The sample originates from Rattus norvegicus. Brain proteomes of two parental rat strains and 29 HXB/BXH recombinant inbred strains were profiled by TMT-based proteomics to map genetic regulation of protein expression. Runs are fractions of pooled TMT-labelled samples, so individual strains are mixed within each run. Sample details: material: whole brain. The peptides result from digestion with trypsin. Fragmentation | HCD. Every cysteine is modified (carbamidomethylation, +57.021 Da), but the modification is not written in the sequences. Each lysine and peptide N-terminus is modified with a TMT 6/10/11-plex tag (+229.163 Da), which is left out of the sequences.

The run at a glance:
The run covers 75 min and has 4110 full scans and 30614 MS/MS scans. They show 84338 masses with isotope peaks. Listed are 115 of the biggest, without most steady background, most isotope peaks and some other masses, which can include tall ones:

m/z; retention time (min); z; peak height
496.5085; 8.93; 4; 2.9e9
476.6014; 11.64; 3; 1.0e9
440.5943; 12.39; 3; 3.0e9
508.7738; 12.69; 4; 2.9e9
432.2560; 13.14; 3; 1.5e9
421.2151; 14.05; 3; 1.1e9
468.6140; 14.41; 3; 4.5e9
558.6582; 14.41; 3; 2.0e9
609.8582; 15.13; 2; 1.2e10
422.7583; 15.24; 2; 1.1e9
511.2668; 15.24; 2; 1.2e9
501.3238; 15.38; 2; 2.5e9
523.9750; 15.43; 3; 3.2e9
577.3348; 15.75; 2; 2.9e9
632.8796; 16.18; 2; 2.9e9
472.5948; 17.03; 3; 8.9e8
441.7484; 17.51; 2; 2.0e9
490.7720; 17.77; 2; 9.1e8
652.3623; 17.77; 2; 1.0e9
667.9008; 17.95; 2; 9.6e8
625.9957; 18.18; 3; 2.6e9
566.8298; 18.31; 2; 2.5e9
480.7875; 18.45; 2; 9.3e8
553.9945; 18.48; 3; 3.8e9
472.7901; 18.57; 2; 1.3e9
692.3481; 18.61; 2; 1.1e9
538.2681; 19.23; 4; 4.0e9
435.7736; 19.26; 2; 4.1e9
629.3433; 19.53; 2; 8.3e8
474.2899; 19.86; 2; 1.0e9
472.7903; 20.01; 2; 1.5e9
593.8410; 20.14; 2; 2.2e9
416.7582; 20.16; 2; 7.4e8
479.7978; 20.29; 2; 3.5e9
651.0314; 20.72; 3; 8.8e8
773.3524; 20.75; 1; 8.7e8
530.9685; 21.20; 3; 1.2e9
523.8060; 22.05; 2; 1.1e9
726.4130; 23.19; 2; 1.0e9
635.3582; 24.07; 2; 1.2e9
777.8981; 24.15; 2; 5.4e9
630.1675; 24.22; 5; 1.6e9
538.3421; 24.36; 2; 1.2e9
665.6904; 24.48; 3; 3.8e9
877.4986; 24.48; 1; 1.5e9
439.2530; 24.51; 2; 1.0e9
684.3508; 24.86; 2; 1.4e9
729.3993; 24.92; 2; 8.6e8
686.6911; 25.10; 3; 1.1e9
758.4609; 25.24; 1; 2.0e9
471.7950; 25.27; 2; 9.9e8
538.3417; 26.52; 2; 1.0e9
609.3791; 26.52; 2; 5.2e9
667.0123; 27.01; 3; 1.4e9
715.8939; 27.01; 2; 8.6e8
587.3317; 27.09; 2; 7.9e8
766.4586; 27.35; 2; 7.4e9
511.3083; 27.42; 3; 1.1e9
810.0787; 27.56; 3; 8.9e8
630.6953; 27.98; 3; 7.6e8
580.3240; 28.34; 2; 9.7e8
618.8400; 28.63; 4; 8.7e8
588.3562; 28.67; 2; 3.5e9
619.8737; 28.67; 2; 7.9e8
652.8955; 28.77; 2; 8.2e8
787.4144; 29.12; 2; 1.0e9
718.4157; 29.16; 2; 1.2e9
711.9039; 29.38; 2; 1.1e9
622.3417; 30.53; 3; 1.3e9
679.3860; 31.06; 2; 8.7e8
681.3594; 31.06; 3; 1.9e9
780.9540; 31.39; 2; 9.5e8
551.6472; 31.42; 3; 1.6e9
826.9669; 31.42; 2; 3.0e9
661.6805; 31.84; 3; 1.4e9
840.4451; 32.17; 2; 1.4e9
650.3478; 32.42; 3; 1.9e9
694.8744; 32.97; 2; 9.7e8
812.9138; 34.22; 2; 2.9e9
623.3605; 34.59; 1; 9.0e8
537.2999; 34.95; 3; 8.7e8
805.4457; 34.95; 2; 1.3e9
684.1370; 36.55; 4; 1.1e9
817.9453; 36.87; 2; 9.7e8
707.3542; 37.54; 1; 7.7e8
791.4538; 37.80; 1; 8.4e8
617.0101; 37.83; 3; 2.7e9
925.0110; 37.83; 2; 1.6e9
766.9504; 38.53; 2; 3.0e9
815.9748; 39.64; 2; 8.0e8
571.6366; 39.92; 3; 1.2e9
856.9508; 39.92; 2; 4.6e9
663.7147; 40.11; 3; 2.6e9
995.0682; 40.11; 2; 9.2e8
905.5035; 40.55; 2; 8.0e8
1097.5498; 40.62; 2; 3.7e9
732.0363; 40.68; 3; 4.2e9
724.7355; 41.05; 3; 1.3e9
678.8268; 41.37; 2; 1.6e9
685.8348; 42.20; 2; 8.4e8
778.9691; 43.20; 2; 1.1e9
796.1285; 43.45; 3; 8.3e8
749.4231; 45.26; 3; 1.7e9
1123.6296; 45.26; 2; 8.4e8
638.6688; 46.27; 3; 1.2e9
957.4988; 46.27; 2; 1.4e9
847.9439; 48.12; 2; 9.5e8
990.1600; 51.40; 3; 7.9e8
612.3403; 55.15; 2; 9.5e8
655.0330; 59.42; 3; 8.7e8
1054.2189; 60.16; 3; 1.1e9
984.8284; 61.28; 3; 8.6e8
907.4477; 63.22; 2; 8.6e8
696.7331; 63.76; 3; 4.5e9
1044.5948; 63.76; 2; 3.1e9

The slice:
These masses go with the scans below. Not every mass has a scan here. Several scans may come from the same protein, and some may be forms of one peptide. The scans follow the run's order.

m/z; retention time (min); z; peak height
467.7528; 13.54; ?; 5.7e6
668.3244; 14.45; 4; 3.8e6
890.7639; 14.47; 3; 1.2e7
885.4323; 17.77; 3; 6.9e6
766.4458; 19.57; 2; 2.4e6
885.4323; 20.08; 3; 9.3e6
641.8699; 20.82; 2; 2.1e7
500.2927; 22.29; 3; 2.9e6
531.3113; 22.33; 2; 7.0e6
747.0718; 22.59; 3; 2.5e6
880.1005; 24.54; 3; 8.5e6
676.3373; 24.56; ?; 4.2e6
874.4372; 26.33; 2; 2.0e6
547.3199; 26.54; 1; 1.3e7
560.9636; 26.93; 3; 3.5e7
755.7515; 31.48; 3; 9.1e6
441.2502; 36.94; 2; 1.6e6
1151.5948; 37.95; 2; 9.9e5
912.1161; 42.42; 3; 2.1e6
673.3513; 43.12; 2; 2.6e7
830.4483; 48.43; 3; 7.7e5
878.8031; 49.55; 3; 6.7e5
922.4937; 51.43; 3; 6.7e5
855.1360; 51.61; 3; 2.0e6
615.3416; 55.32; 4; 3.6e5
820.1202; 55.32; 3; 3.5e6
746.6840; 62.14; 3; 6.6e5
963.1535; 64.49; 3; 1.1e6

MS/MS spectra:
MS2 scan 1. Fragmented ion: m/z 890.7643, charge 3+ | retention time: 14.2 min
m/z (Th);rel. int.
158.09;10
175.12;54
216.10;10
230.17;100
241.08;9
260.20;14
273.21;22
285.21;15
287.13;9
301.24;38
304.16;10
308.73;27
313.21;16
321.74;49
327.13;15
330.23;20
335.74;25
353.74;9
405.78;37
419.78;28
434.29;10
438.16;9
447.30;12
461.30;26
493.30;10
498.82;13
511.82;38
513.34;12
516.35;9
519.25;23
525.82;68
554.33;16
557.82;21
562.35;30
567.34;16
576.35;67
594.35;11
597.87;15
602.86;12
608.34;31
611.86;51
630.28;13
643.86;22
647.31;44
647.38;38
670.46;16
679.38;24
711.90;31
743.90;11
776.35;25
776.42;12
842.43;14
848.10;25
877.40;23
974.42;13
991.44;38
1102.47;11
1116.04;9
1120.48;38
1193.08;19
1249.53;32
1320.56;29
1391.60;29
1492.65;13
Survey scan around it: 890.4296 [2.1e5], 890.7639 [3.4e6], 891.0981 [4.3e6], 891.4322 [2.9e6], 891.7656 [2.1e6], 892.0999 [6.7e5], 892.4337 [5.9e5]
ID: M[Oxidation]KPAM[Oxidation]ETAAEENTEQSQER
Confidence: confident, 99%
From: Glycoprotein m6b (Gpm6b, A0A0G2JZB8)
Matched peaks:
y_1 175.12
y_2 304.16
y_4 519.25
y_5 647.31
y_6 776.35
y_7 877.40
y_8 991.44
y_9 1120.48
y_10 1249.53
y_11 1320.56
y_12 1391.60
y_13 1492.65
y_1-NH3 158.09
y_2-NH3 287.13
y_5-NH3 630.28
y_8-NH3 974.42
y_9-H2O 1102.47
b_2-CH4SO 670.46
cleaved tag 230.17

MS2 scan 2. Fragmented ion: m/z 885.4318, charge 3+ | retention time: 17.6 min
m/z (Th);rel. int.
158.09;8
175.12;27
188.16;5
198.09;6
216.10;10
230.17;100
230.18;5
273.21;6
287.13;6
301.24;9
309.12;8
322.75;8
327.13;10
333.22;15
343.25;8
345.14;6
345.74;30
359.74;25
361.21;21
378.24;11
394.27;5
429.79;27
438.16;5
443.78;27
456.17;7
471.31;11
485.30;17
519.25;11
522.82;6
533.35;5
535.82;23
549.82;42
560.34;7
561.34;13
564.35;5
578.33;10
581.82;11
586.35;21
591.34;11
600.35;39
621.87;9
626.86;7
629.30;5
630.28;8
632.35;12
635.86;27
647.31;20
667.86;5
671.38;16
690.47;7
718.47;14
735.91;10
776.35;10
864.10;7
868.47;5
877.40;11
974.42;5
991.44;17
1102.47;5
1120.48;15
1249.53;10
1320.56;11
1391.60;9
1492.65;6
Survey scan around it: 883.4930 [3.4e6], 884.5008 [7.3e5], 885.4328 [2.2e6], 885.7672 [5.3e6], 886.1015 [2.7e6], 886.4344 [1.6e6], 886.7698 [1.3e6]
Compared with scan 1, this peptide measures about 16.00 Da lighter. The peaks in common include that scan's y_6, y_7, y_8, y_9, y_10, y_11, y_12 and y_13.
ID: MKPAM[Oxidation]ETAAEENTEQSQER
Confidence: confident, 99%
From: Glycoprotein m6b (Gpm6b, A0A0G2JZB8)
Matched peaks:
y_1 175.12
y_4 519.25
y_5 647.31
y_6 776.35
y_7 877.40
y_8 991.44
y_9 1120.48
y_10 1249.53
y_11 1320.56
y_12 1391.60
y_13 1492.65
b_1 361.21
b_2 718.47
b_2^2 359.74
b_4^2 443.78
b_6^2 581.82
b_7^2 632.35
b_8^2 667.86
y_1-NH3 158.09
y_2-NH3 287.13
y_5-H2O 629.30
y_5-NH3 630.28
y_8-NH3 974.42
y_9-H2O 1102.47
a_1 333.22
a_2 690.47
parent-CH4SO^3 864.10
internal ENT-H2O 327.13
internal ENT 345.14
cleaved tag 230.17

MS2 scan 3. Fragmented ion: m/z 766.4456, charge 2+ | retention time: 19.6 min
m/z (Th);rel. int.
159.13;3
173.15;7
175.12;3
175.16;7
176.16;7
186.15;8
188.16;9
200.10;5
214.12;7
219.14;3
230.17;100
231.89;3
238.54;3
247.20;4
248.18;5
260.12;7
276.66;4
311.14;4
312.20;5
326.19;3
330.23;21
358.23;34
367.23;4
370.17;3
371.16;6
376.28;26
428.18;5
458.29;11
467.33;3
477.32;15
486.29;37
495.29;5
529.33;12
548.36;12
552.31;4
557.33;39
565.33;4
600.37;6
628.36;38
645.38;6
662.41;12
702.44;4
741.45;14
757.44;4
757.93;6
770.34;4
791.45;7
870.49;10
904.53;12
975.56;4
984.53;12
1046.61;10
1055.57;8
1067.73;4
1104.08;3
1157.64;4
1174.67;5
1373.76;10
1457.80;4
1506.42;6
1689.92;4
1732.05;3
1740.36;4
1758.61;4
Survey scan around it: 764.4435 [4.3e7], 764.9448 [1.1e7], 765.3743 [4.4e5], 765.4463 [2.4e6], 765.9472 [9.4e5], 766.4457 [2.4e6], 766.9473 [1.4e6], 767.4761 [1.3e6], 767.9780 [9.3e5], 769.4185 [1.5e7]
ID: QQAALENATK
Confidence: confident, 99%
From: Exosome complex component 10 (Exosc10, D4A1X2)
Matched peaks:
y_1 376.28
y_2 477.32
y_3 548.36
y_4 662.41
y_5 791.45
y_6 904.53
y_7 975.56
y_8 1046.61
y_9 1174.67
b_1 358.23
b_2 486.29
b_3 557.33
b_4 628.36
b_5 741.45
b_6 870.49
b_7 984.53
b_8 1055.57
y_4-NH3 645.38
y_9-NH3 1157.64
a_1 330.23
a_2 458.29
a_3 529.33
a_4 600.37
parent-H2O^2 757.44
parent-NH3^2 757.93
internal QA 200.10
cleaved tag 230.17

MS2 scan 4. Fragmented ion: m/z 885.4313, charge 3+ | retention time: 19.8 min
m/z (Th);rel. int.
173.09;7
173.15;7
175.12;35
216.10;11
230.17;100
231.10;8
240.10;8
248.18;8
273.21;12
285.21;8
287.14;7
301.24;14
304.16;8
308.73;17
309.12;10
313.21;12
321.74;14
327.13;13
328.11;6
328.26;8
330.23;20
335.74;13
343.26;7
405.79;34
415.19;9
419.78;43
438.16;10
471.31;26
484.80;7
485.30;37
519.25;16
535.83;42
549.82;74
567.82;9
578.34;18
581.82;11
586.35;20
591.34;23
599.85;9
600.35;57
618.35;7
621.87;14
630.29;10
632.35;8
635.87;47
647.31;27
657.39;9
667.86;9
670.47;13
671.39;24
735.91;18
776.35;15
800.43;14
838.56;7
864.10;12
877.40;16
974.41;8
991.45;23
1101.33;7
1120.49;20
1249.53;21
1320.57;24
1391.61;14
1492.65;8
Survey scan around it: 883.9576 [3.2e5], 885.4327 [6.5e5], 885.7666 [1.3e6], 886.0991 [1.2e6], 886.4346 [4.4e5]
Same precursor as scan 2, but 2 min later. A modification may sit on another residue here, which would move the fragments between the two sites. Shared peaks include scan 2's y_6, y_7, y_8, y_9, y_10, y_11, y_12 and y_13.
ID: M[Oxidation]KPAMETAAEENTEQSQER
Confidence: leaning, 65%
Other candidates: MKPAM[Oxidation]ETAAEENTEQSQER - doubtful, 30%
Positional isomers that this scan does not fully resolve.
From: Glycoprotein m6b (Gpm6b, A0A0G2JZB8)
Matched peaks for the leading candidate:
y_1 175.12
y_2 304.16
y_4 519.25
y_5 647.31
y_6 776.35
y_7 877.40
y_8 991.45
y_9 1120.49
y_10 1249.53
y_11 1320.57
y_12 1391.61
y_13 1492.65
b_6^2 581.82
b_7^2 632.35
b_8^2 667.86
y_2-NH3 287.14
y_3-NH3 415.19
y_5-NH3 630.29
y_8-NH3 974.41
b_2-CH4SO 670.47
b_4-CH4SO 838.56
parent-CH4SO^3 864.10
cleaved tag 230.17

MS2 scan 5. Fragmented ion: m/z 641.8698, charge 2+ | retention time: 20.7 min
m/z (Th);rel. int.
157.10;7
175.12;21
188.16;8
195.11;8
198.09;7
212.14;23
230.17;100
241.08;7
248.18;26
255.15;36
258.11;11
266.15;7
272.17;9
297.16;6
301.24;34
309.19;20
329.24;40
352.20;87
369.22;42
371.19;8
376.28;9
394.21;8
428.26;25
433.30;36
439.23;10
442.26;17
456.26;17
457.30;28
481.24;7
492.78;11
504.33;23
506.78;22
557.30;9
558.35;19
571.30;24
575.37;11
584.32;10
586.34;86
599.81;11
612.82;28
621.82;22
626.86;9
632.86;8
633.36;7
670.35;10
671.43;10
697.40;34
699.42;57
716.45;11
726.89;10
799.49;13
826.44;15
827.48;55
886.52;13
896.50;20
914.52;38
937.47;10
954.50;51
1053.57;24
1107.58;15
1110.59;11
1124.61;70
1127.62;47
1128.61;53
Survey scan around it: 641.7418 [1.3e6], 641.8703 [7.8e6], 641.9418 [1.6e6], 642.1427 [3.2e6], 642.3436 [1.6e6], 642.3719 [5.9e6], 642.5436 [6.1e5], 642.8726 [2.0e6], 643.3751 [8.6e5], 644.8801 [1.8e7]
ID: VQELQSPPR
Confidence: confident, 99%
From: Protein unc-13 homolog A (Unc13a, Q62768) (or a close relative)
Matched peaks:
y_1 175.12
y_2 272.17
y_3 369.22
y_4 456.26
y_5 584.32
y_6 697.40
y_7 826.44
y_8 954.50
b_1 329.24
b_2 457.30
b_3 586.34
b_4 699.42
b_5 827.48
b_6 914.52
y_2-NH3 255.15
y_3-NH3 352.20
y_4-NH3 439.23
y_8-NH3 937.47
b_6-H2O 896.50
a_1 301.24
a_3 558.35
a_4 671.43
a_5 799.49
a_6 886.52
parent-H2O^2 632.86
parent-NH3^2 633.36
internal PP 195.11
internal QE 258.11
internal QEL 371.19
cleaved tag 230.17

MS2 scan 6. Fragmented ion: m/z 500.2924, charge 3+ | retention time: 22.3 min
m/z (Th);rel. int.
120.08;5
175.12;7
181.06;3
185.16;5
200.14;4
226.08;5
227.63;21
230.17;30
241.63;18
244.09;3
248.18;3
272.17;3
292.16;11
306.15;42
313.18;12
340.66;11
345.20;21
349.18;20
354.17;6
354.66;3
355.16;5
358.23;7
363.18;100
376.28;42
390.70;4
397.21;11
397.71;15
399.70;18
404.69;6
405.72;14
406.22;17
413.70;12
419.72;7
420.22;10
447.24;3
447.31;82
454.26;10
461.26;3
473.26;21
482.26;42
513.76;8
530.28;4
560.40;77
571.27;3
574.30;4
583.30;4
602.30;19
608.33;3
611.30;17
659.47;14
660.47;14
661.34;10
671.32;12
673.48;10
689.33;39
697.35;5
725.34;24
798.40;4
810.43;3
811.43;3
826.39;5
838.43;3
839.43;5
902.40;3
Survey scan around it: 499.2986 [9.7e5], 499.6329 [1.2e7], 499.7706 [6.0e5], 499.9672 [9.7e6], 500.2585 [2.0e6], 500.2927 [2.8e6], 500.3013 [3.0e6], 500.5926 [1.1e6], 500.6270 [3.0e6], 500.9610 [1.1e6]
ID: QDESHLLAK
Confidence: confident, 99%
From: Proenkephalin-A (Penk, P04094)
Matched peaks:
y_1 376.28
y_2 447.31
y_3 560.40
y_4 673.48
b_1 358.23
b_2 473.26
b_3 602.30
b_4 689.33
b_5 826.39
b_5^2 413.70
b_4-H2O 671.32
b_5-H2O^2 404.69
a_3 574.30
a_4 661.34
a_5 798.40
cleaved tag 230.17
Probable second peptide in the scan: DHENIVIAK, 3+, precursor 499.63. Ions: b_2 482.26, b_3 611.30, y_4 659.47, b_4 725.34, b_5 838.43

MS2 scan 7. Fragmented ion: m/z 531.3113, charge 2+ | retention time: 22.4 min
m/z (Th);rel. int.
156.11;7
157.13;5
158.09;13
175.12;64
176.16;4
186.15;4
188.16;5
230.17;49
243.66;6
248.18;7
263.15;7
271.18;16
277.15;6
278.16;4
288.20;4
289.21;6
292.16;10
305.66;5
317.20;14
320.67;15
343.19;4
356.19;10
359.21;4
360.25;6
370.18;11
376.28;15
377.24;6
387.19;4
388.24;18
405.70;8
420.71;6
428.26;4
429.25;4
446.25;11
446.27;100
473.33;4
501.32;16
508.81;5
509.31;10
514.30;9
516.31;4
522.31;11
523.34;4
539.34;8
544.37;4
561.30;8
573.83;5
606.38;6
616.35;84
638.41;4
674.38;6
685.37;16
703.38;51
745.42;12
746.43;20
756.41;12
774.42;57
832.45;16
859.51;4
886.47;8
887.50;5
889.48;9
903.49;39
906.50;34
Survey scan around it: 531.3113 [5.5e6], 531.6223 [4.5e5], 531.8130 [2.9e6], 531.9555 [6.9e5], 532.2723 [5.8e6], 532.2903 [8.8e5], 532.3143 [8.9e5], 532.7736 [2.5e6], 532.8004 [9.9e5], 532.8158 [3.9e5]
ID: SALDSAIR
Confidence: confident, 99%
From: Protein FAM3C (Fam3c, Q810F4)
Matched peaks:
y_1 175.12
y_2 288.20
y_4 446.27
y_5 561.30
y_6 674.38
y_7 745.42
b_1 317.20
b_2 388.24
b_3 501.32
b_4 616.35
b_5 703.38
b_6 774.42
b_7 887.50
y_1-NH3 158.09
y_2-NH3 271.18
y_4-H2O 428.26
y_4-NH3 429.25
b_5-H2O 685.37
b_6-H2O 756.41
a_1 289.21
a_2 360.25
a_3 473.33
a_6 746.43
a_7 859.51
parent-H2O^2 522.31
internal ALDS 387.19
cleaved tag 230.17

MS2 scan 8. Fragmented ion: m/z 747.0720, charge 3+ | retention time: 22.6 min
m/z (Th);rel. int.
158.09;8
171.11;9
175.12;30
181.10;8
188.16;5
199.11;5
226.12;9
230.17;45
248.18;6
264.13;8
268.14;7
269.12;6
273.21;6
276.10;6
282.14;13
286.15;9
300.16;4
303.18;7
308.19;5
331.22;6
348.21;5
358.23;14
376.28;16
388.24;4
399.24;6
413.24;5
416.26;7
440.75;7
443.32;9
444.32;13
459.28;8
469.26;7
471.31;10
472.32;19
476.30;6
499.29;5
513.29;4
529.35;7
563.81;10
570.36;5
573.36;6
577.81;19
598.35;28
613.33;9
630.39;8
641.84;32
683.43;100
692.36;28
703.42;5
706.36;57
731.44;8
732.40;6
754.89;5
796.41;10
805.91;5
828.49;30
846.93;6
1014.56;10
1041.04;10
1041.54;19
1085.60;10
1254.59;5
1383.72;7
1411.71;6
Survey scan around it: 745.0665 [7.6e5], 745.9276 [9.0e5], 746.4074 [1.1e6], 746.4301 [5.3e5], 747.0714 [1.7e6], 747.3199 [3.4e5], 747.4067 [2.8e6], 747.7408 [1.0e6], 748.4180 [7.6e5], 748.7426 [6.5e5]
ID: TGARPQGGAEAGEPTTLLQR
Confidence: confident, 99%
From: Regulatory factor X5 (Rfx5, A0ABK0L0N8)
Matched peaks:
y_1 175.12
y_2 303.18
y_3 416.26
y_4 529.35
y_5 630.39
y_6 731.44
y_7 828.49
y_9 1014.56
y_10 1085.60
b_1 331.22
b_2 388.24
b_3 459.28
b_4^2 308.19
b_9^2 513.29
b_10^2 577.81
b_11^2 613.33
b_12^2 641.84
b_13 1411.71
b_13^2 706.36
b_14^2 754.89
y_1-NH3 158.09
y_2-NH3 286.15
y_3-NH3 399.24
b_4-NH3 598.35
b_5-NH3^2 348.21
b_7-NH3^2 440.75
b_8-NH3^2 469.26
b_15-H2O^2 796.41
b_16-H2O^2 846.93
a_13 1383.72
internal PT-CO 171.11
internal PT-H2O 181.10
internal PT 199.11
internal PQ 226.12
internal PTT-H2O 282.14
internal PTT 300.16
internal PTTL 413.24
cleaved tag 230.17

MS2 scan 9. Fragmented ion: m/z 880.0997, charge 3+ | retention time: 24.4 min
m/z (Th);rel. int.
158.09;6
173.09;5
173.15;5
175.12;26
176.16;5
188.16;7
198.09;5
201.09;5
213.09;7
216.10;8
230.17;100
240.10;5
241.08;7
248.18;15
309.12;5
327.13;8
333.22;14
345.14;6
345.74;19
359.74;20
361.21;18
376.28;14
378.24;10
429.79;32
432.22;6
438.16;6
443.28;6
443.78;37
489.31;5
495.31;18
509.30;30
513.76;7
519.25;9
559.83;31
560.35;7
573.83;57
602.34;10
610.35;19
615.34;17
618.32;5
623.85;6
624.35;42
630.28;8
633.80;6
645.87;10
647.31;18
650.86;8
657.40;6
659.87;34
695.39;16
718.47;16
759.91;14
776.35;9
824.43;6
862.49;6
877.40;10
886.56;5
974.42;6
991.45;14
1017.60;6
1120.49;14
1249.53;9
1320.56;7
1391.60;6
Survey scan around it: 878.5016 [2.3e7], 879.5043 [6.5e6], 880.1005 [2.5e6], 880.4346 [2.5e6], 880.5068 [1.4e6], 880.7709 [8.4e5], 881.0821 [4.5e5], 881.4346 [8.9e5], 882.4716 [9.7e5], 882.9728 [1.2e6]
Relative to scan 2, this peptide measures about 16.00 Da lighter. Recurring here: scan 2's y_5, y_6, y_7, y_8, y_9, y_10, y_11 and y_12. Shifted by that mass, divided by the ion's charge: scan 2's b_6^2 to 573.83, b_7^2 to 624.35, b_8^2 to 659.87.
ID: MKPAMETAAEENTEQSQER
Confidence: confident, 99%
From: Glycoprotein m6b (Gpm6b, A0A0G2JZB8)
Matched peaks:
y_1 175.12
y_3 432.22
y_4 519.25
y_5 647.31
y_6 776.35
y_7 877.40
y_8 991.45
y_9 1120.49
y_10 1249.53
y_11 1320.56
y_12 1391.60
b_1 361.21
b_2 718.47
b_2^2 359.74
b_4 886.56
b_4^2 443.78
b_5 1017.60
b_5^2 509.30
b_6^2 573.83
b_7^2 624.35
b_8^2 659.87
b_9^2 695.39
b_10^2 759.91
b_11^2 824.43
y_1-NH3 158.09
y_5-NH3 630.28
y_8-NH3 974.42
b_7-H2O^2 615.34
b_8-H2O^2 650.86
a_1 333.22
internal TA 173.09
internal NT-H2O 198.09
internal AE 201.09
internal NT 216.10
internal ENT-H2O 327.13
internal ENT 345.14
internal KPAM 657.40
cleaved tag 230.17

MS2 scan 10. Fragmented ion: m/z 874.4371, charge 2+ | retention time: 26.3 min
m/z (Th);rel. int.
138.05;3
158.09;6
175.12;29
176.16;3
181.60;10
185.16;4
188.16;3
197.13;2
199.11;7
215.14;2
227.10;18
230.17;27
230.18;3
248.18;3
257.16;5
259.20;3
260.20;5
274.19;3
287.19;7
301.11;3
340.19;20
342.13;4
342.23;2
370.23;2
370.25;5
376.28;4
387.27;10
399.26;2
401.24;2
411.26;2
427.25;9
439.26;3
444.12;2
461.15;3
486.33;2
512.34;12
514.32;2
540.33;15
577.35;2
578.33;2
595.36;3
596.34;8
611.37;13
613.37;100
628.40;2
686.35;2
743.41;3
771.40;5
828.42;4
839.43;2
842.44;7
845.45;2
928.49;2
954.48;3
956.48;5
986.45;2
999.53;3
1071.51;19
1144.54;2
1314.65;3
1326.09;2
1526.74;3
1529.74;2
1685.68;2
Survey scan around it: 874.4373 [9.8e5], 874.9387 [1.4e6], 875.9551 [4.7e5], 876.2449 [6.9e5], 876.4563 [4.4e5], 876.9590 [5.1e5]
ID: GM[Oxidation]GLACGQDPELVR
Confidence: confident, 99%
From: Dihydropyrimidine dehydrogenase [NADP(+)] (Dpyd, O89000)
Matched peaks:
y_1 175.12
y_2 274.19
y_3 387.27
y_5 613.37
y_10 1144.54
y_12 1314.65
b_1 287.19
y_1-NH3 158.09
y_2-NH3 257.16
y_3-NH3 370.25
y_5-H2O 595.36
y_5-NH3 596.34
y_7-NH3 839.43
b_2-CH4SO 370.23
b_3-CH4SO 427.25
b_4-CH4SO 540.33
b_5-CH4SO 611.37
b_6-CH4SO 771.40
b_7-CH4SO 828.42
b_8-CH4SO 956.48
b_9-CH4SO 1071.51
a_1 259.20
parent-CH4SO^2 842.44
internal PE-CO 199.11
internal PE 227.10
internal GQD 301.11
internal PEL 340.19
internal DPE 342.13
internal PELV 439.26
internal CGQD 461.15
cleaved tag 230.17

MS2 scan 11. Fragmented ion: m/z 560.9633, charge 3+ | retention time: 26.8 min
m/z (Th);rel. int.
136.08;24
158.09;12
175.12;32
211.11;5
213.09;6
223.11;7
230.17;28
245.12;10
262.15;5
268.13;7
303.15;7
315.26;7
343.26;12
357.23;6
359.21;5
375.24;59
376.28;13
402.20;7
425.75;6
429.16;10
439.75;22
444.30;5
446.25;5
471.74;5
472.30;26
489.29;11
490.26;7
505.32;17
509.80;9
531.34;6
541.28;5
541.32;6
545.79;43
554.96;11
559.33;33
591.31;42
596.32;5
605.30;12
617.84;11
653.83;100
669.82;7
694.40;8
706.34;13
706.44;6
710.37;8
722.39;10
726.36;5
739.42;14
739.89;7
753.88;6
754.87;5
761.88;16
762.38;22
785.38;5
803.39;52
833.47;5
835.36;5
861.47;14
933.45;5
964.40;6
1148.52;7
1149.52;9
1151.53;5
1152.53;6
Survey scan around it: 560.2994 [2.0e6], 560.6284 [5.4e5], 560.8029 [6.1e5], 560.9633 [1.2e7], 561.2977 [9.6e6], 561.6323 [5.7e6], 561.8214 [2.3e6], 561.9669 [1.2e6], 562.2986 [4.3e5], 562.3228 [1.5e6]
ID: LESYRPDTDLSR
Confidence: confident, 99%
From: Cyclin Y (Ccny, A0A8I5ZU57)
Matched peaks:
y_1 175.12
y_2 262.15
y_3 375.24
y_4 490.26
y_5 591.31
y_6 706.34
y_7 803.39
y_7^2 402.20
y_10^2 605.30
y_11^2 669.82
b_1 343.26
b_2 472.30
b_3 559.33
b_4 722.39
b_5^2 439.75
b_7^2 545.79
b_8^2 596.32
b_9^2 653.83
b_10^2 710.37
b_11^2 753.88
y_1-NH3 158.09
y_2-NH3 245.12
y_3-H2O 357.23
y_7-H2O 785.38
y_8-NH3^2 471.74
b_3-H2O 541.32
b_5-NH3 861.47
a_1 315.26
a_2 444.30
a_3 531.34
a_4 694.40
parent-H2O^3 554.96
internal PD 213.09
internal PDTD 429.16
Imm-Y 136.08
cleaved tag 230.17

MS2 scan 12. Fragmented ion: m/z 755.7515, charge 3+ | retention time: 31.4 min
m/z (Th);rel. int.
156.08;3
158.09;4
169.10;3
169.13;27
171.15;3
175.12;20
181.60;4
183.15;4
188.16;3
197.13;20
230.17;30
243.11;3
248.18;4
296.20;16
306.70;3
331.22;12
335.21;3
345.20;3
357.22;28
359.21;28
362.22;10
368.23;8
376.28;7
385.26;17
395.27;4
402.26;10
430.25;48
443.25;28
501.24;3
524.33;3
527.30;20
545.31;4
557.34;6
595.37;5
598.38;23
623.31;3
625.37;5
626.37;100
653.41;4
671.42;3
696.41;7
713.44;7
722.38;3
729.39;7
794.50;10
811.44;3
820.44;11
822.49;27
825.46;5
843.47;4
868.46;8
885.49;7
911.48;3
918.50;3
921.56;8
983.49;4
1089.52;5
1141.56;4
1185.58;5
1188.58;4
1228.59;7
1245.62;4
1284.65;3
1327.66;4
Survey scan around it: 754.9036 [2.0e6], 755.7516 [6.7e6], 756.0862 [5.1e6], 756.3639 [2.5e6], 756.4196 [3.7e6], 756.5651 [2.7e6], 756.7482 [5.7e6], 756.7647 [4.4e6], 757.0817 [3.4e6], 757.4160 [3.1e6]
ID: EAPVPVVVSSADGDTARPLR
Confidence: confident, 99%
From: non-specific serine/threonine protein kinase (Lmtk3, F1LSB5)
Matched peaks:
y_1 175.12
y_3 385.26
y_5^2 306.70
y_6 713.44
y_6^2 357.22
y_8 885.49
y_8^2 443.25
y_12 1245.62
y_12^2 623.31
y_14^2 722.38
y_16^2 820.44
y_18^2 918.50
b_1 359.21
b_2 430.25
b_3 527.30
b_4 626.37
b_6 822.49
b_7 921.56
y_1-NH3 158.09
y_3-NH3 368.23
y_4-NH3 524.33
y_5-NH3 595.37
y_6-NH3 696.41
y_7-NH3 811.44
y_8-NH3 868.46
y_9-NH3 983.49
y_11-NH3 1141.56
y_12-NH3 1228.59
y_13-NH3 1327.66
a_1 331.22
a_2 402.26
a_4 598.38
a_6 794.50
internal AP 169.10
internal PV-CO 169.13
internal PV 197.13
internal VPV 296.20
internal VPVV 395.27
cleaved tag 230.17

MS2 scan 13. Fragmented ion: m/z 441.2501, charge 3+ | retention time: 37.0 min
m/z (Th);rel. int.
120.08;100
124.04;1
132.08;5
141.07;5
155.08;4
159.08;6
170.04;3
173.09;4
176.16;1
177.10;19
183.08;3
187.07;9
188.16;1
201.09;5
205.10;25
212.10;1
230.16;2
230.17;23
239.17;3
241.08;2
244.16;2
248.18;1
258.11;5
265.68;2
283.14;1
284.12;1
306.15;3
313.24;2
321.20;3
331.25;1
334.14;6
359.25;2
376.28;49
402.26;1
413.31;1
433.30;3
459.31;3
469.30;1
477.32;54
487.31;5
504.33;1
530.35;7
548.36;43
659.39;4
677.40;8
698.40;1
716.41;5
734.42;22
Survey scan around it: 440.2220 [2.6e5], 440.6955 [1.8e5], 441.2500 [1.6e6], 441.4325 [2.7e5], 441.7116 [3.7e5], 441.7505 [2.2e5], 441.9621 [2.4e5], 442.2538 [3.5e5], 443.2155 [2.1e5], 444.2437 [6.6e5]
ID: GVTAEDSGK
Confidence: doubtful, 30%
Other candidates: AVEDEATK at M+1 - doubtful, 5%; none of these - leaning, 65%
The evidence is split between these peptides.
From: Myomesin 2 (Myom2, A0A8I6AC90), if the peptide is right
Matched peaks for the leading candidate:
y_1 376.28
y_2 433.30
b_3 487.31
y_1-NH3 359.25
b_3-H2O 469.30
a_3 459.31
cleaved tag 230.17

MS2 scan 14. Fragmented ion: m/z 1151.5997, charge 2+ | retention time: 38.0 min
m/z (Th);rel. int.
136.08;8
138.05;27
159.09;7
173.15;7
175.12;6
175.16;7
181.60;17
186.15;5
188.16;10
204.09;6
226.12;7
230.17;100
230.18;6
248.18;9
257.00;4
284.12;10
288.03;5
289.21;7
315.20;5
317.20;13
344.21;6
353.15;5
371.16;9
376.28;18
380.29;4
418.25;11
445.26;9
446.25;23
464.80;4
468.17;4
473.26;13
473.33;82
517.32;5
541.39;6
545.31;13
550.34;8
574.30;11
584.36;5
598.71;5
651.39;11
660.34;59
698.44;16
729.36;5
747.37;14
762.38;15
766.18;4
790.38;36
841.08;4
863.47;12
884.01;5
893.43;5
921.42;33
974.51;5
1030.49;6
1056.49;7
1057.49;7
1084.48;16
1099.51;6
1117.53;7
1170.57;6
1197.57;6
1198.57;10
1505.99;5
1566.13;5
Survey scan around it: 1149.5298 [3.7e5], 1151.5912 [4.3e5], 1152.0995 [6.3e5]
ID: SEVDSPGESLSWTPQPK
Confidence: confident, 99%
From: KIAA1671 homolog (Kiaa1671, A0A0G2JZ88)
Matched peaks:
y_1 376.28
y_2 473.33
y_4 698.44
b_1 317.20
b_2 446.25
b_3 545.31
b_4 660.34
b_5 747.37
b_8 1030.49
b_9 1117.53
y_3-NH3 584.36
b_5-H2O 729.36
b_9-H2O 1099.51
a_1 289.21
a_2 418.25
a_3 517.32
internal PGE 284.12
internal SPGE 371.16
Imm-W 159.09
cleaved tag 230.17

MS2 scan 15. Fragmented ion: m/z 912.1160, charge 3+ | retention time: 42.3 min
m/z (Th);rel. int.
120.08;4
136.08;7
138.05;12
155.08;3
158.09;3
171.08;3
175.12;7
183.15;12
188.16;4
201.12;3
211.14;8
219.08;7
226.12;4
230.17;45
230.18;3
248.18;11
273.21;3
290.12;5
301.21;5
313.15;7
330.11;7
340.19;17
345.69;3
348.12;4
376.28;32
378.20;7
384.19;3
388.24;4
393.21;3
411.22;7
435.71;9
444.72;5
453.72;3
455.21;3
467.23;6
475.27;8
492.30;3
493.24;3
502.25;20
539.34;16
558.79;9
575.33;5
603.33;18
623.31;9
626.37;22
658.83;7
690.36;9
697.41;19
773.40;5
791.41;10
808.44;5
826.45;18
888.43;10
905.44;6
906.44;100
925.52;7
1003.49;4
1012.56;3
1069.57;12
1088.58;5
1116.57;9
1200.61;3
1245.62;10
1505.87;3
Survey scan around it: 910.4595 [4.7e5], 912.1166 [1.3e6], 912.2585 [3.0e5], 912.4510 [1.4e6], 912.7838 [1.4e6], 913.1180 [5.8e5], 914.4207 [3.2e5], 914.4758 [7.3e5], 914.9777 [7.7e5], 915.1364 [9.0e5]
ID: ASSQSTDPLEAM[Oxidation]AMGSVEASYK
Confidence: fairly confident, 90%
Other candidates: ASSQSTDPLEAMAM[Oxidation]GSVEASYK - doubtful, 5%
Positional isomers that this scan does not fully resolve.
From: Pyruvate kinase PKM (Pkm, P11980)
Matched peaks for the leading candidate:
y_1 376.28
y_2 539.34
y_3 626.37
y_4 697.41
y_5 826.45
y_6 925.52
y_7 1012.56
y_8 1069.57
y_9 1200.61
b_1 301.21
b_2 388.24
b_3 475.27
b_4 603.33
b_5 690.36
b_6 791.41
b_7 906.44
b_8 1003.49
b_9 1116.57
b_10 1245.62
y_5-H2O 808.44
b_6-H2O 773.40
b_7-H2O 888.43
a_1 273.21
a_4 575.33
a_9 1088.58
internal PL-CO 183.15
internal PL 211.14
internal AM[Oxidation] 219.08
internal AM[Oxidation]A 290.12
internal EAM[Oxidation]-H2O 330.11
internal PLE 340.19
internal EAM[Oxidation] 348.12
internal PLEA 411.22
internal DPLE 455.21
Imm-Y 136.08
cleaved tag 230.17

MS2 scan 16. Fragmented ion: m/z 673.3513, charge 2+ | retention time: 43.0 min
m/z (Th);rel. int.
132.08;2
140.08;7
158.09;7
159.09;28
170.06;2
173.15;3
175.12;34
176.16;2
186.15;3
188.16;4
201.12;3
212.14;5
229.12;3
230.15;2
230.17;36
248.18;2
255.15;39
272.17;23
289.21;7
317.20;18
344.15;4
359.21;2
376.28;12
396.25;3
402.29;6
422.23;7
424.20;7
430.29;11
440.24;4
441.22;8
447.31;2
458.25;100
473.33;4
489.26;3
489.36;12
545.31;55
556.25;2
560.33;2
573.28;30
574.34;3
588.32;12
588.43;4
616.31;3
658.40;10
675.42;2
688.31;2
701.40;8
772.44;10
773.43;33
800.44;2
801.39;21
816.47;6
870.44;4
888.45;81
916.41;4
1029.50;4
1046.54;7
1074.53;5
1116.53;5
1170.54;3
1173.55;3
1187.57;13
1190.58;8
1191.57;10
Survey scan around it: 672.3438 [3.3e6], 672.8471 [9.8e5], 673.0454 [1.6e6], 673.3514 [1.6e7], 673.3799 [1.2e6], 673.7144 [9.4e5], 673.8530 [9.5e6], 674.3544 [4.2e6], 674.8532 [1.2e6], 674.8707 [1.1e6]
ID: SLDLDDWPR
Confidence: confident, 99%
From: Arf-GAP with GTPase, ANK repeat and PH domain-containing protein 2 (Agap2, Q8CGU4)
Matched peaks:
y_1 175.12
y_2 272.17
y_3 458.25
y_4 573.28
y_5 688.31
y_6 801.39
y_7 916.41
y_8 1029.50
b_1 317.20
b_2 430.29
b_3 545.31
b_4 658.40
b_5 773.43
b_6 888.45
b_7 1074.53
y_1-NH3 158.09
y_2-NH3 255.15
y_3-H2O 440.24
y_3-NH3 441.22
y_4-NH3 556.25
b_6-H2O 870.44
a_1 289.21
a_2 402.29
a_7 1046.54
internal LD-CO 201.12
internal LD 229.12
internal DLD 344.15
Imm-W 159.09
cleaved tag 230.17

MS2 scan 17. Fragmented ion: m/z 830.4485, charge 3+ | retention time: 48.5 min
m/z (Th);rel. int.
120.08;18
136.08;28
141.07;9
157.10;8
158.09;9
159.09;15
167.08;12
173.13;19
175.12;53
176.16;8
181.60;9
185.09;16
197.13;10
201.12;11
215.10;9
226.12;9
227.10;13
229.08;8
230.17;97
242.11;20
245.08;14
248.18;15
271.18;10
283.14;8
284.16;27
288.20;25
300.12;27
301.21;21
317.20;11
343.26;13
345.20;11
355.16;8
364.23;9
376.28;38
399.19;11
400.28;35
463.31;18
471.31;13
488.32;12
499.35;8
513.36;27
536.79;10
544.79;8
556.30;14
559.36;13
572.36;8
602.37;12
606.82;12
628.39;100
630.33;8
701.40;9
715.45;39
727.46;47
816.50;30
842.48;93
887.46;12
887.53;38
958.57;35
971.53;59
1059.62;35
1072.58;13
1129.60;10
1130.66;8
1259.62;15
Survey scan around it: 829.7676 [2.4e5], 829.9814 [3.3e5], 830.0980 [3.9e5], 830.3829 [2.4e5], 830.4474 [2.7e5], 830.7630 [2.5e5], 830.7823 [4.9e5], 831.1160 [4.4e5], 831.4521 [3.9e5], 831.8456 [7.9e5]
ID: AVLDVDETGTEATAATGVATVIR
Confidence: confident, 99%
From: Serine protease inhibitor A3L (Serpina3l, P05544)
Matched peaks:
y_1 175.12
y_2 288.20
y_4 488.32
y_5 559.36
y_7 715.45
y_8 816.50
y_9 887.53
y_10 958.57
y_11 1059.62
y_12 1130.66
b_1 301.21
b_2 400.28
b_3 513.36
b_4 628.39
b_5 727.46
b_6 842.48
b_7 971.53
b_8 1072.58
b_9 1129.60
y_1-NH3 158.09
y_2-NH3 271.18
internal GV 157.10
internal TV-CO 173.13
internal TV 201.12
internal DV 215.10
internal DE 245.08
cleaved tag 230.17

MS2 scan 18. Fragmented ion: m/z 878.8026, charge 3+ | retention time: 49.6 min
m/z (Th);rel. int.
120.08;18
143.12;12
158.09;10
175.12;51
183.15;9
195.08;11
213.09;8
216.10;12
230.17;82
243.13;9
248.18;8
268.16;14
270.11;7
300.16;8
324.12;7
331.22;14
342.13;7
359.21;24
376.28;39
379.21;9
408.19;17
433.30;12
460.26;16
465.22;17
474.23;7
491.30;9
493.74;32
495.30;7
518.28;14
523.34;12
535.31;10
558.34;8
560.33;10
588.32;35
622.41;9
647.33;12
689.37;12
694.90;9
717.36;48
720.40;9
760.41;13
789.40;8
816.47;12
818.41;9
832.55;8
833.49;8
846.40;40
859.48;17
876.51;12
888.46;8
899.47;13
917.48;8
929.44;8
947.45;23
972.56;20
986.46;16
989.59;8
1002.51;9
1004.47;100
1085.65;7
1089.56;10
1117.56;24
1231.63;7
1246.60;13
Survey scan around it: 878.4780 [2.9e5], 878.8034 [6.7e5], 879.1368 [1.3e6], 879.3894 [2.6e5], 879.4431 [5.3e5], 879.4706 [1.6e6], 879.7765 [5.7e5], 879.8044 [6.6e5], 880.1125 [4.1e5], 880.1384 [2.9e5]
ID: ETQEETGIEASQLIVLEGFRR
Confidence: confident, 99%
From: Bis(5'-nucleosyl)-tetraphosphatase [asymmetrical] (Nudt2, Q6PEC0)
Matched peaks:
y_1 175.12
y_2 331.22
y_4 535.31
y_4^2 268.16
y_7 876.51
y_8 989.59
y_8^2 495.30
y_12^2 694.90
b_1 359.21
b_2 460.26
b_3 588.32
b_4 717.36
b_5 846.40
b_6 947.45
b_7 1004.47
b_8 1117.56
b_9 1246.60
y_1-NH3 158.09
y_4-NH3 518.28
y_5-NH3 647.33
y_6-NH3 760.41
y_7-NH3 859.48
y_8-NH3 972.56
y_9-NH3 1085.65
b_6-H2O 929.44
b_7-H2O 986.46
a_3 560.33
a_4 689.37
a_5 818.41
a_8 1089.56
internal SQ 216.10
internal IE 243.13
internal GIE 300.16
Imm-F 120.08
cleaved tag 230.17

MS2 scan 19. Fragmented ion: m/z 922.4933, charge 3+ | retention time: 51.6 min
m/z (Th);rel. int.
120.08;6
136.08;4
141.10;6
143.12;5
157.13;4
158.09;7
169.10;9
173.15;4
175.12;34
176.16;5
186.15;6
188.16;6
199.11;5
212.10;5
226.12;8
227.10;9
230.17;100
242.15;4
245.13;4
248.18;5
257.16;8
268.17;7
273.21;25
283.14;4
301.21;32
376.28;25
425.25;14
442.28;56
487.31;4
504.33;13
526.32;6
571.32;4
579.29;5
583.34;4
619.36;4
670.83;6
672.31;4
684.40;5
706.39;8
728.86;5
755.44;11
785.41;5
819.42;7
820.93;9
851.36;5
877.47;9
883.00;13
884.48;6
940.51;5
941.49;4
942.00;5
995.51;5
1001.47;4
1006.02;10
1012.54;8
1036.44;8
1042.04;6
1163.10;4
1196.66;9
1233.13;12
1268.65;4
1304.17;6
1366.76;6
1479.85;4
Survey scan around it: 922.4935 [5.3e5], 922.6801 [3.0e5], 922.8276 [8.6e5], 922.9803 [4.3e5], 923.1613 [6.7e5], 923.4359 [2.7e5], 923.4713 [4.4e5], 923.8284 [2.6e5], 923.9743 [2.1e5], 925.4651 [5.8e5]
ID: APQGSSEDRELGLALQEALEPAVR
Confidence: confident, 99%
From: Exosome complex component MTR3 (Exosc6, D3ZW38)
Matched peaks:
y_1 175.12
y_4 442.28
y_5 571.32
y_6 684.40
y_7 755.44
y_8 884.48
y_9 1012.54
y_11 1196.66
y_13 1366.76
y_14 1479.85
y_16^2 883.00
y_17^2 940.51
y_23^2 1233.13
b_1 301.21
b_3 526.32
b_4 583.34
b_8 1001.47
b_9^2 579.29
b_12^2 728.86
b_13^2 785.41
b_14^2 820.93
b_15^2 877.47
b_16^2 941.49
b_17^2 1006.02
y_1-NH3 158.09
y_2-NH3 257.16
y_4-NH3 425.25
y_9-NH3 995.51
a_1 273.21
internal PA-CO 141.10
internal PA 169.10
internal EP-CO 199.11
internal PQ 226.12
internal EP 227.10
internal LQ 242.15
internal PAV 268.17
internal PQG 283.14
cleaved tag 230.17
b_16^2+i 942.00

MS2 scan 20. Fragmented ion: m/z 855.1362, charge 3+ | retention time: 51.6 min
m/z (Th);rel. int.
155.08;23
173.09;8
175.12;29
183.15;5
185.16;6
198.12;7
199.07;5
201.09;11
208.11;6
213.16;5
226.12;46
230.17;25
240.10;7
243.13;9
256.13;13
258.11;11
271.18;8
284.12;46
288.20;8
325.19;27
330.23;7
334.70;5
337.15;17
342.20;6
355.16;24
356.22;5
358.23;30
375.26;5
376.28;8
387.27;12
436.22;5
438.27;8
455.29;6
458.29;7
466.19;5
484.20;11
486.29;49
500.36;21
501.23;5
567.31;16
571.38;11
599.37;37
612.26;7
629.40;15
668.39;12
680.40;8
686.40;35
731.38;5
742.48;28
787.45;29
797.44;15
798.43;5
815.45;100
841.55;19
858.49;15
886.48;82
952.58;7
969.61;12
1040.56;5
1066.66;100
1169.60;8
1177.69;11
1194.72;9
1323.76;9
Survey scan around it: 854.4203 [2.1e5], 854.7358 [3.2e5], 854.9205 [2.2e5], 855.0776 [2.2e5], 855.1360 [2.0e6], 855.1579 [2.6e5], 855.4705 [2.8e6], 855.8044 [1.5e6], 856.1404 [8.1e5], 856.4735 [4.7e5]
ID: QQLSEAPGEAEQPQVLEIVLR
Confidence: confident, 99%
From: Glutamate-rich 5 (Erich5, F1M6T7)
Matched peaks:
y_1 175.12
y_2 288.20
y_3 387.27
y_4 500.36
y_5 629.40
y_6 742.48
y_7 841.55
y_8 969.61
y_9 1066.66
y_10 1194.72
y_11 1323.76
b_1 358.23
b_2 486.29
b_3 599.37
b_4 686.40
b_5 815.45
b_6 886.48
b_8 1040.56
b_9 1169.60
y_2-NH3 271.18
y_8-NH3 952.58
y_10-NH3 1177.69
b_4-H2O 668.39
b_5-H2O 797.44
a_1 330.23
a_2 458.29
a_3 571.38
a_5 787.45
a_6 858.49
internal PG 155.08
internal EA-CO 173.09
internal VL-CO 185.16
internal QP-CO 198.12
internal EA 201.09
internal VL 213.16
internal QP 226.12
internal EQ-H2O 240.10
internal LE 243.13
internal EQ 258.11
internal PGE 284.12
internal PQV 325.19
internal EQP-H2O 337.15
internal VLE 342.20
internal EQP 355.16
internal LEI 356.22
internal PQVL 438.27
internal VLEI 455.29
internal PGEAE 484.20
internal PQVLE 567.31
internal PGEAEQ 612.26
internal PQVLEI 680.40
cleaved tag 230.17

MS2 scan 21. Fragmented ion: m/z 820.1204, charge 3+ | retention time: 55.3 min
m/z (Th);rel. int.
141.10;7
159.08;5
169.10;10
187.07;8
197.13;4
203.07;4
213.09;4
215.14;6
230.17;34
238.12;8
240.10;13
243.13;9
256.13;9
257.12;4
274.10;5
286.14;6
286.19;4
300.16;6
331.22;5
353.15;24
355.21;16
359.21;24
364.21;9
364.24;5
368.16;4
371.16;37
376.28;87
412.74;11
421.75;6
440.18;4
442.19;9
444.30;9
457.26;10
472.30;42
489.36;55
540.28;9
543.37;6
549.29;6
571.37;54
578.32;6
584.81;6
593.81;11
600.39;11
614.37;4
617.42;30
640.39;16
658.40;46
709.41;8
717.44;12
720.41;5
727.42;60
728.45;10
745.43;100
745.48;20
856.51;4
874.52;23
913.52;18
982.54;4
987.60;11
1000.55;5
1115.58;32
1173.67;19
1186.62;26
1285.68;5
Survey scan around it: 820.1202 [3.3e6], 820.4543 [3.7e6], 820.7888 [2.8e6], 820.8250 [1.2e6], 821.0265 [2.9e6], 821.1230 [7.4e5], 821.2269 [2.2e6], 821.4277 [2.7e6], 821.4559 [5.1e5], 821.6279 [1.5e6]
ID: EIVSSPASDAVGELEQQLK
Confidence: confident, 99%
From: Hook microtubule-tethering protein 1 (Hook1, A0ABK0LH30)
Matched peaks:
y_1 376.28
y_2 489.36
y_3 617.42
y_4 745.48
y_5 874.52
y_6 987.60
y_8 1173.67
b_1 359.21
b_2 472.30
b_3 571.37
b_4 658.40
b_5 745.43
b_7 913.52
b_8 1000.55
b_9 1115.58
b_10 1186.62
b_11 1285.68
y_3-NH3 600.39
y_4-NH3 728.45
y_5-H2O 856.51
b_4-H2O 640.39
b_5-H2O 727.42
b_8-H2O 982.54
a_1 331.22
a_2 444.30
a_3 543.37
a_5 717.44
internal PA-CO 141.10
internal AS 159.08
internal PA 169.10
internal DA 187.07
internal SD 203.07
internal EL-CO 215.14
internal SPA-H2O 238.12
internal EL 243.13
internal SPA 256.13
internal QQ 257.12
internal ASD 274.10
internal DAV 286.14
internal GEL 300.16
internal PASD 371.16
internal PASDA 442.19
cleaved tag 230.17

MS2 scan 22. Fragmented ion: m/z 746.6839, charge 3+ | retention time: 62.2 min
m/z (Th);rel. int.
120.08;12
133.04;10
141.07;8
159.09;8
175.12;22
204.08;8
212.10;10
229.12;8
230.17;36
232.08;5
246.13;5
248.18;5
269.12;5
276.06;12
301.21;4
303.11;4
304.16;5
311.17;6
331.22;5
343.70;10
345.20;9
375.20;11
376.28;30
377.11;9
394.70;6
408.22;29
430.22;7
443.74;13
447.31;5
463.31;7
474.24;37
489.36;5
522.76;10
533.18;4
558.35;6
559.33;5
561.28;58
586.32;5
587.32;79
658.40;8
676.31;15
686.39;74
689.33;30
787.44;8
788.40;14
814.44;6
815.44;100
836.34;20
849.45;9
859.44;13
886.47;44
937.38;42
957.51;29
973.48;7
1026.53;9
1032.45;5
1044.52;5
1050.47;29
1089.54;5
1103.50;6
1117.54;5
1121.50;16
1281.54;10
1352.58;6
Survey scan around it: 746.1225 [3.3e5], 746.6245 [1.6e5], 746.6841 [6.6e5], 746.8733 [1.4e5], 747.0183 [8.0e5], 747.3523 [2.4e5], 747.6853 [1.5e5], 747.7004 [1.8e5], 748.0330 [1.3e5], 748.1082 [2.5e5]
ID: DELVEAACALTCDWAER
Confidence: confident, 99%
From: Regulatory factor X5 (Rfx5, A0ABK0L0N8)
Matched peaks:
y_1 175.12
y_2 304.16
y_3 375.20
y_4 561.28
y_5 676.31
y_6 836.34
y_7 937.38
y_8 1050.47
y_9 1121.50
y_10 1281.54
y_11 1352.58
b_1 345.20
b_2 474.24
b_3 587.32
b_4 686.39
b_5 815.44
b_6 886.47
b_7 957.51
b_8 1117.54
y_8-H2O 1032.45
y_9-H2O 1103.50
a_3 559.33
a_4 658.40
a_5 787.44
a_8 1089.54
internal AC-CO 204.08
internal VE 229.12
internal AC 232.08
internal CD 276.06
internal AAC 303.11
internal TCD 377.11
internal CDWA 533.18
Imm-C(cam) 133.04
Imm-W 159.09
cleaved tag 230.17

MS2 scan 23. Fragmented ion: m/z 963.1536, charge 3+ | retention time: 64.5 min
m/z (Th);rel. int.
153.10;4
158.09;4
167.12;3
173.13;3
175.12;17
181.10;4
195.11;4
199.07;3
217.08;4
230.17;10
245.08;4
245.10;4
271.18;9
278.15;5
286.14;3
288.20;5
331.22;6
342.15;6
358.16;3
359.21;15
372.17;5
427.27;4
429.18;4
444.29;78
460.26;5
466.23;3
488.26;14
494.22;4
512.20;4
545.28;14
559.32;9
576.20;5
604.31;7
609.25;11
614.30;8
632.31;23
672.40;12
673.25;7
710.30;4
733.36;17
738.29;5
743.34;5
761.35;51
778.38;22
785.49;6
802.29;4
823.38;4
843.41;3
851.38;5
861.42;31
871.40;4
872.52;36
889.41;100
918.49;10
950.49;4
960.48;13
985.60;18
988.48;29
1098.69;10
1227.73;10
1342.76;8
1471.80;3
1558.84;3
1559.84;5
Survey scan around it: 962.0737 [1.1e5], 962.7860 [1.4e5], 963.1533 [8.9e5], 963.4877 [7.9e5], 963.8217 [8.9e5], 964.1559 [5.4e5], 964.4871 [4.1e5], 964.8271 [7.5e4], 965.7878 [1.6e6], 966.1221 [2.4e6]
ID: EEGSEQVPPM[Oxidation]SEDELISIIDGVLR
Confidence: confident, 99%
From: Multiple coagulation factor deficiency protein 2 homolog (Mcfd2, Q8K5B3)
Matched peaks:
y_1 175.12
y_2 288.20
y_4 444.29
y_5 559.32
y_6 672.40
y_7 785.49
y_8 872.52
y_9 985.60
y_10 1098.69
y_11 1227.73
y_12 1342.76
y_13 1471.80
y_14 1558.84
y_17^2 950.49
b_1 359.21
b_2 488.26
b_3 545.28
b_4 632.31
b_5 761.35
b_6 889.41
b_7 988.48
y_1-NH3 158.09
y_2-NH3 271.18
y_4-NH3 427.27
y_17-CH4SO^2 918.49
b_4-H2O 614.30
b_5-H2O 743.34
b_6-H2O 871.40
a_1 331.22
a_2 460.26
a_4 604.31
a_5 733.36
a_6 861.42
a_7 960.48
internal PP-CO 167.12
internal PP 195.11
internal SE-H2O 199.07
internal SE 217.08
internal ED 245.08
internal PM[Oxidation] 245.10
internal IDG 286.14
internal PPM[Oxidation] 342.15
internal DEL 358.16
internal PPM[Oxidation]S 429.18
internal PM[Oxidation]SED 576.20
internal PPM[Oxidation]SED 673.25
cleaved tag 230.17
y_14+i 1559.84

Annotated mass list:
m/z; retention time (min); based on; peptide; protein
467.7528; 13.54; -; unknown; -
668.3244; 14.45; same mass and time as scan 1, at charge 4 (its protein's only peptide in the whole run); M[Oxidation]KPAM[Oxidation]ETAAEENTEQSQER; Gpm6b (rests on one peptide)
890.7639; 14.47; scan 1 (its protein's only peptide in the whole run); M[Oxidation]KPAM[Oxidation]ETAAEENTEQSQER; Gpm6b (rests on one peptide)
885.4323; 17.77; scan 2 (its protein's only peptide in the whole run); MKPAM[Oxidation]ETAAEENTEQSQER; Gpm6b (rests on one peptide)
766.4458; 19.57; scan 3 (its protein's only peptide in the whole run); QQAALENATK; Exosc10 (rests on one peptide)
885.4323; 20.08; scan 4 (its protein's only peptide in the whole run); M[Oxidation]KPAMETAAEENTEQSQER (site uncertain); Gpm6b (rests on one peptide)
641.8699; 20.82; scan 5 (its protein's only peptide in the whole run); VQELQSPPR; Unc13a (or a close relative) (rests on one peptide)
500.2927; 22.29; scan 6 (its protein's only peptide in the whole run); QDESHLLAK; Penk (rests on one peptide)
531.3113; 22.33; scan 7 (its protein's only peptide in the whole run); SALDSAIR; Fam3c (rests on one peptide)
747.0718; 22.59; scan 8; TGARPQGGAEAGEPTTLLQR; Rfx5
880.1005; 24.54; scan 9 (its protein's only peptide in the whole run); MKPAMETAAEENTEQSQER; Gpm6b (rests on one peptide)
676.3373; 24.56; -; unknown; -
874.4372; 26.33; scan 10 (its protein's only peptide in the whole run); GM[Oxidation]GLACGQDPELVR; Dpyd (rests on one peptide)
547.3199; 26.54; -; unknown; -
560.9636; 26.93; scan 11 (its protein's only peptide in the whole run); LESYRPDTDLSR; Ccny (rests on one peptide)
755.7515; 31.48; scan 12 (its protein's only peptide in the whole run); EAPVPVVVSSADGDTARPLR; Lmtk3 (rests on one peptide)
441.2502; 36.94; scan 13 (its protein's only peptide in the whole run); GVTAEDSGK (only a guess); Myom2, if the peptide is right (rests on one peptide)
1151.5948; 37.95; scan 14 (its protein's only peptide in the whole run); SEVDSPGESLSWTPQPK; KIAA1671 homolog (A0A0G2JZ88) (rests on one peptide)
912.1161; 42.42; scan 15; ASSQSTDPLEAM[Oxidation]AMGSVEASYK (site uncertain); Pkm
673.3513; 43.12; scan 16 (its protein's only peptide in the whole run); SLDLDDWPR; Agap2 (rests on one peptide)
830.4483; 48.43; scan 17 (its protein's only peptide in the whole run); AVLDVDETGTEATAATGVATVIR; Serpina3l (rests on one peptide)
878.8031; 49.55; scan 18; ETQEETGIEASQLIVLEGFRR; Nudt2
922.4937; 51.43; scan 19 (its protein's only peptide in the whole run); APQGSSEDRELGLALQEALEPAVR; Exosc6 (rests on one peptide)
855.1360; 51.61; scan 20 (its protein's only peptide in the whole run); QQLSEAPGEAEQPQVLEIVLR; Erich5 (rests on one peptide)
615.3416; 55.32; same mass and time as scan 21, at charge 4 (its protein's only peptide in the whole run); EIVSSPASDAVGELEQQLK; Hook1 (rests on one peptide)
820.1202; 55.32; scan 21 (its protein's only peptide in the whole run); EIVSSPASDAVGELEQQLK; Hook1 (rests on one peptide)
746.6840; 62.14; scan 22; DELVEAACALTCDWAER; Rfx5
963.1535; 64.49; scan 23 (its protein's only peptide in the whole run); EEGSEQVPPM[Oxidation]SEDELISIIDGVLR; Mcfd2 (rests on one peptide)

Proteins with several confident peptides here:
- Scans 8 and 22: 2 peptides of Regulatory factor X5 (Rfx5, A0ABK0L0N8). These scans cover residues 48-67 and 232-248 of its 716 residues.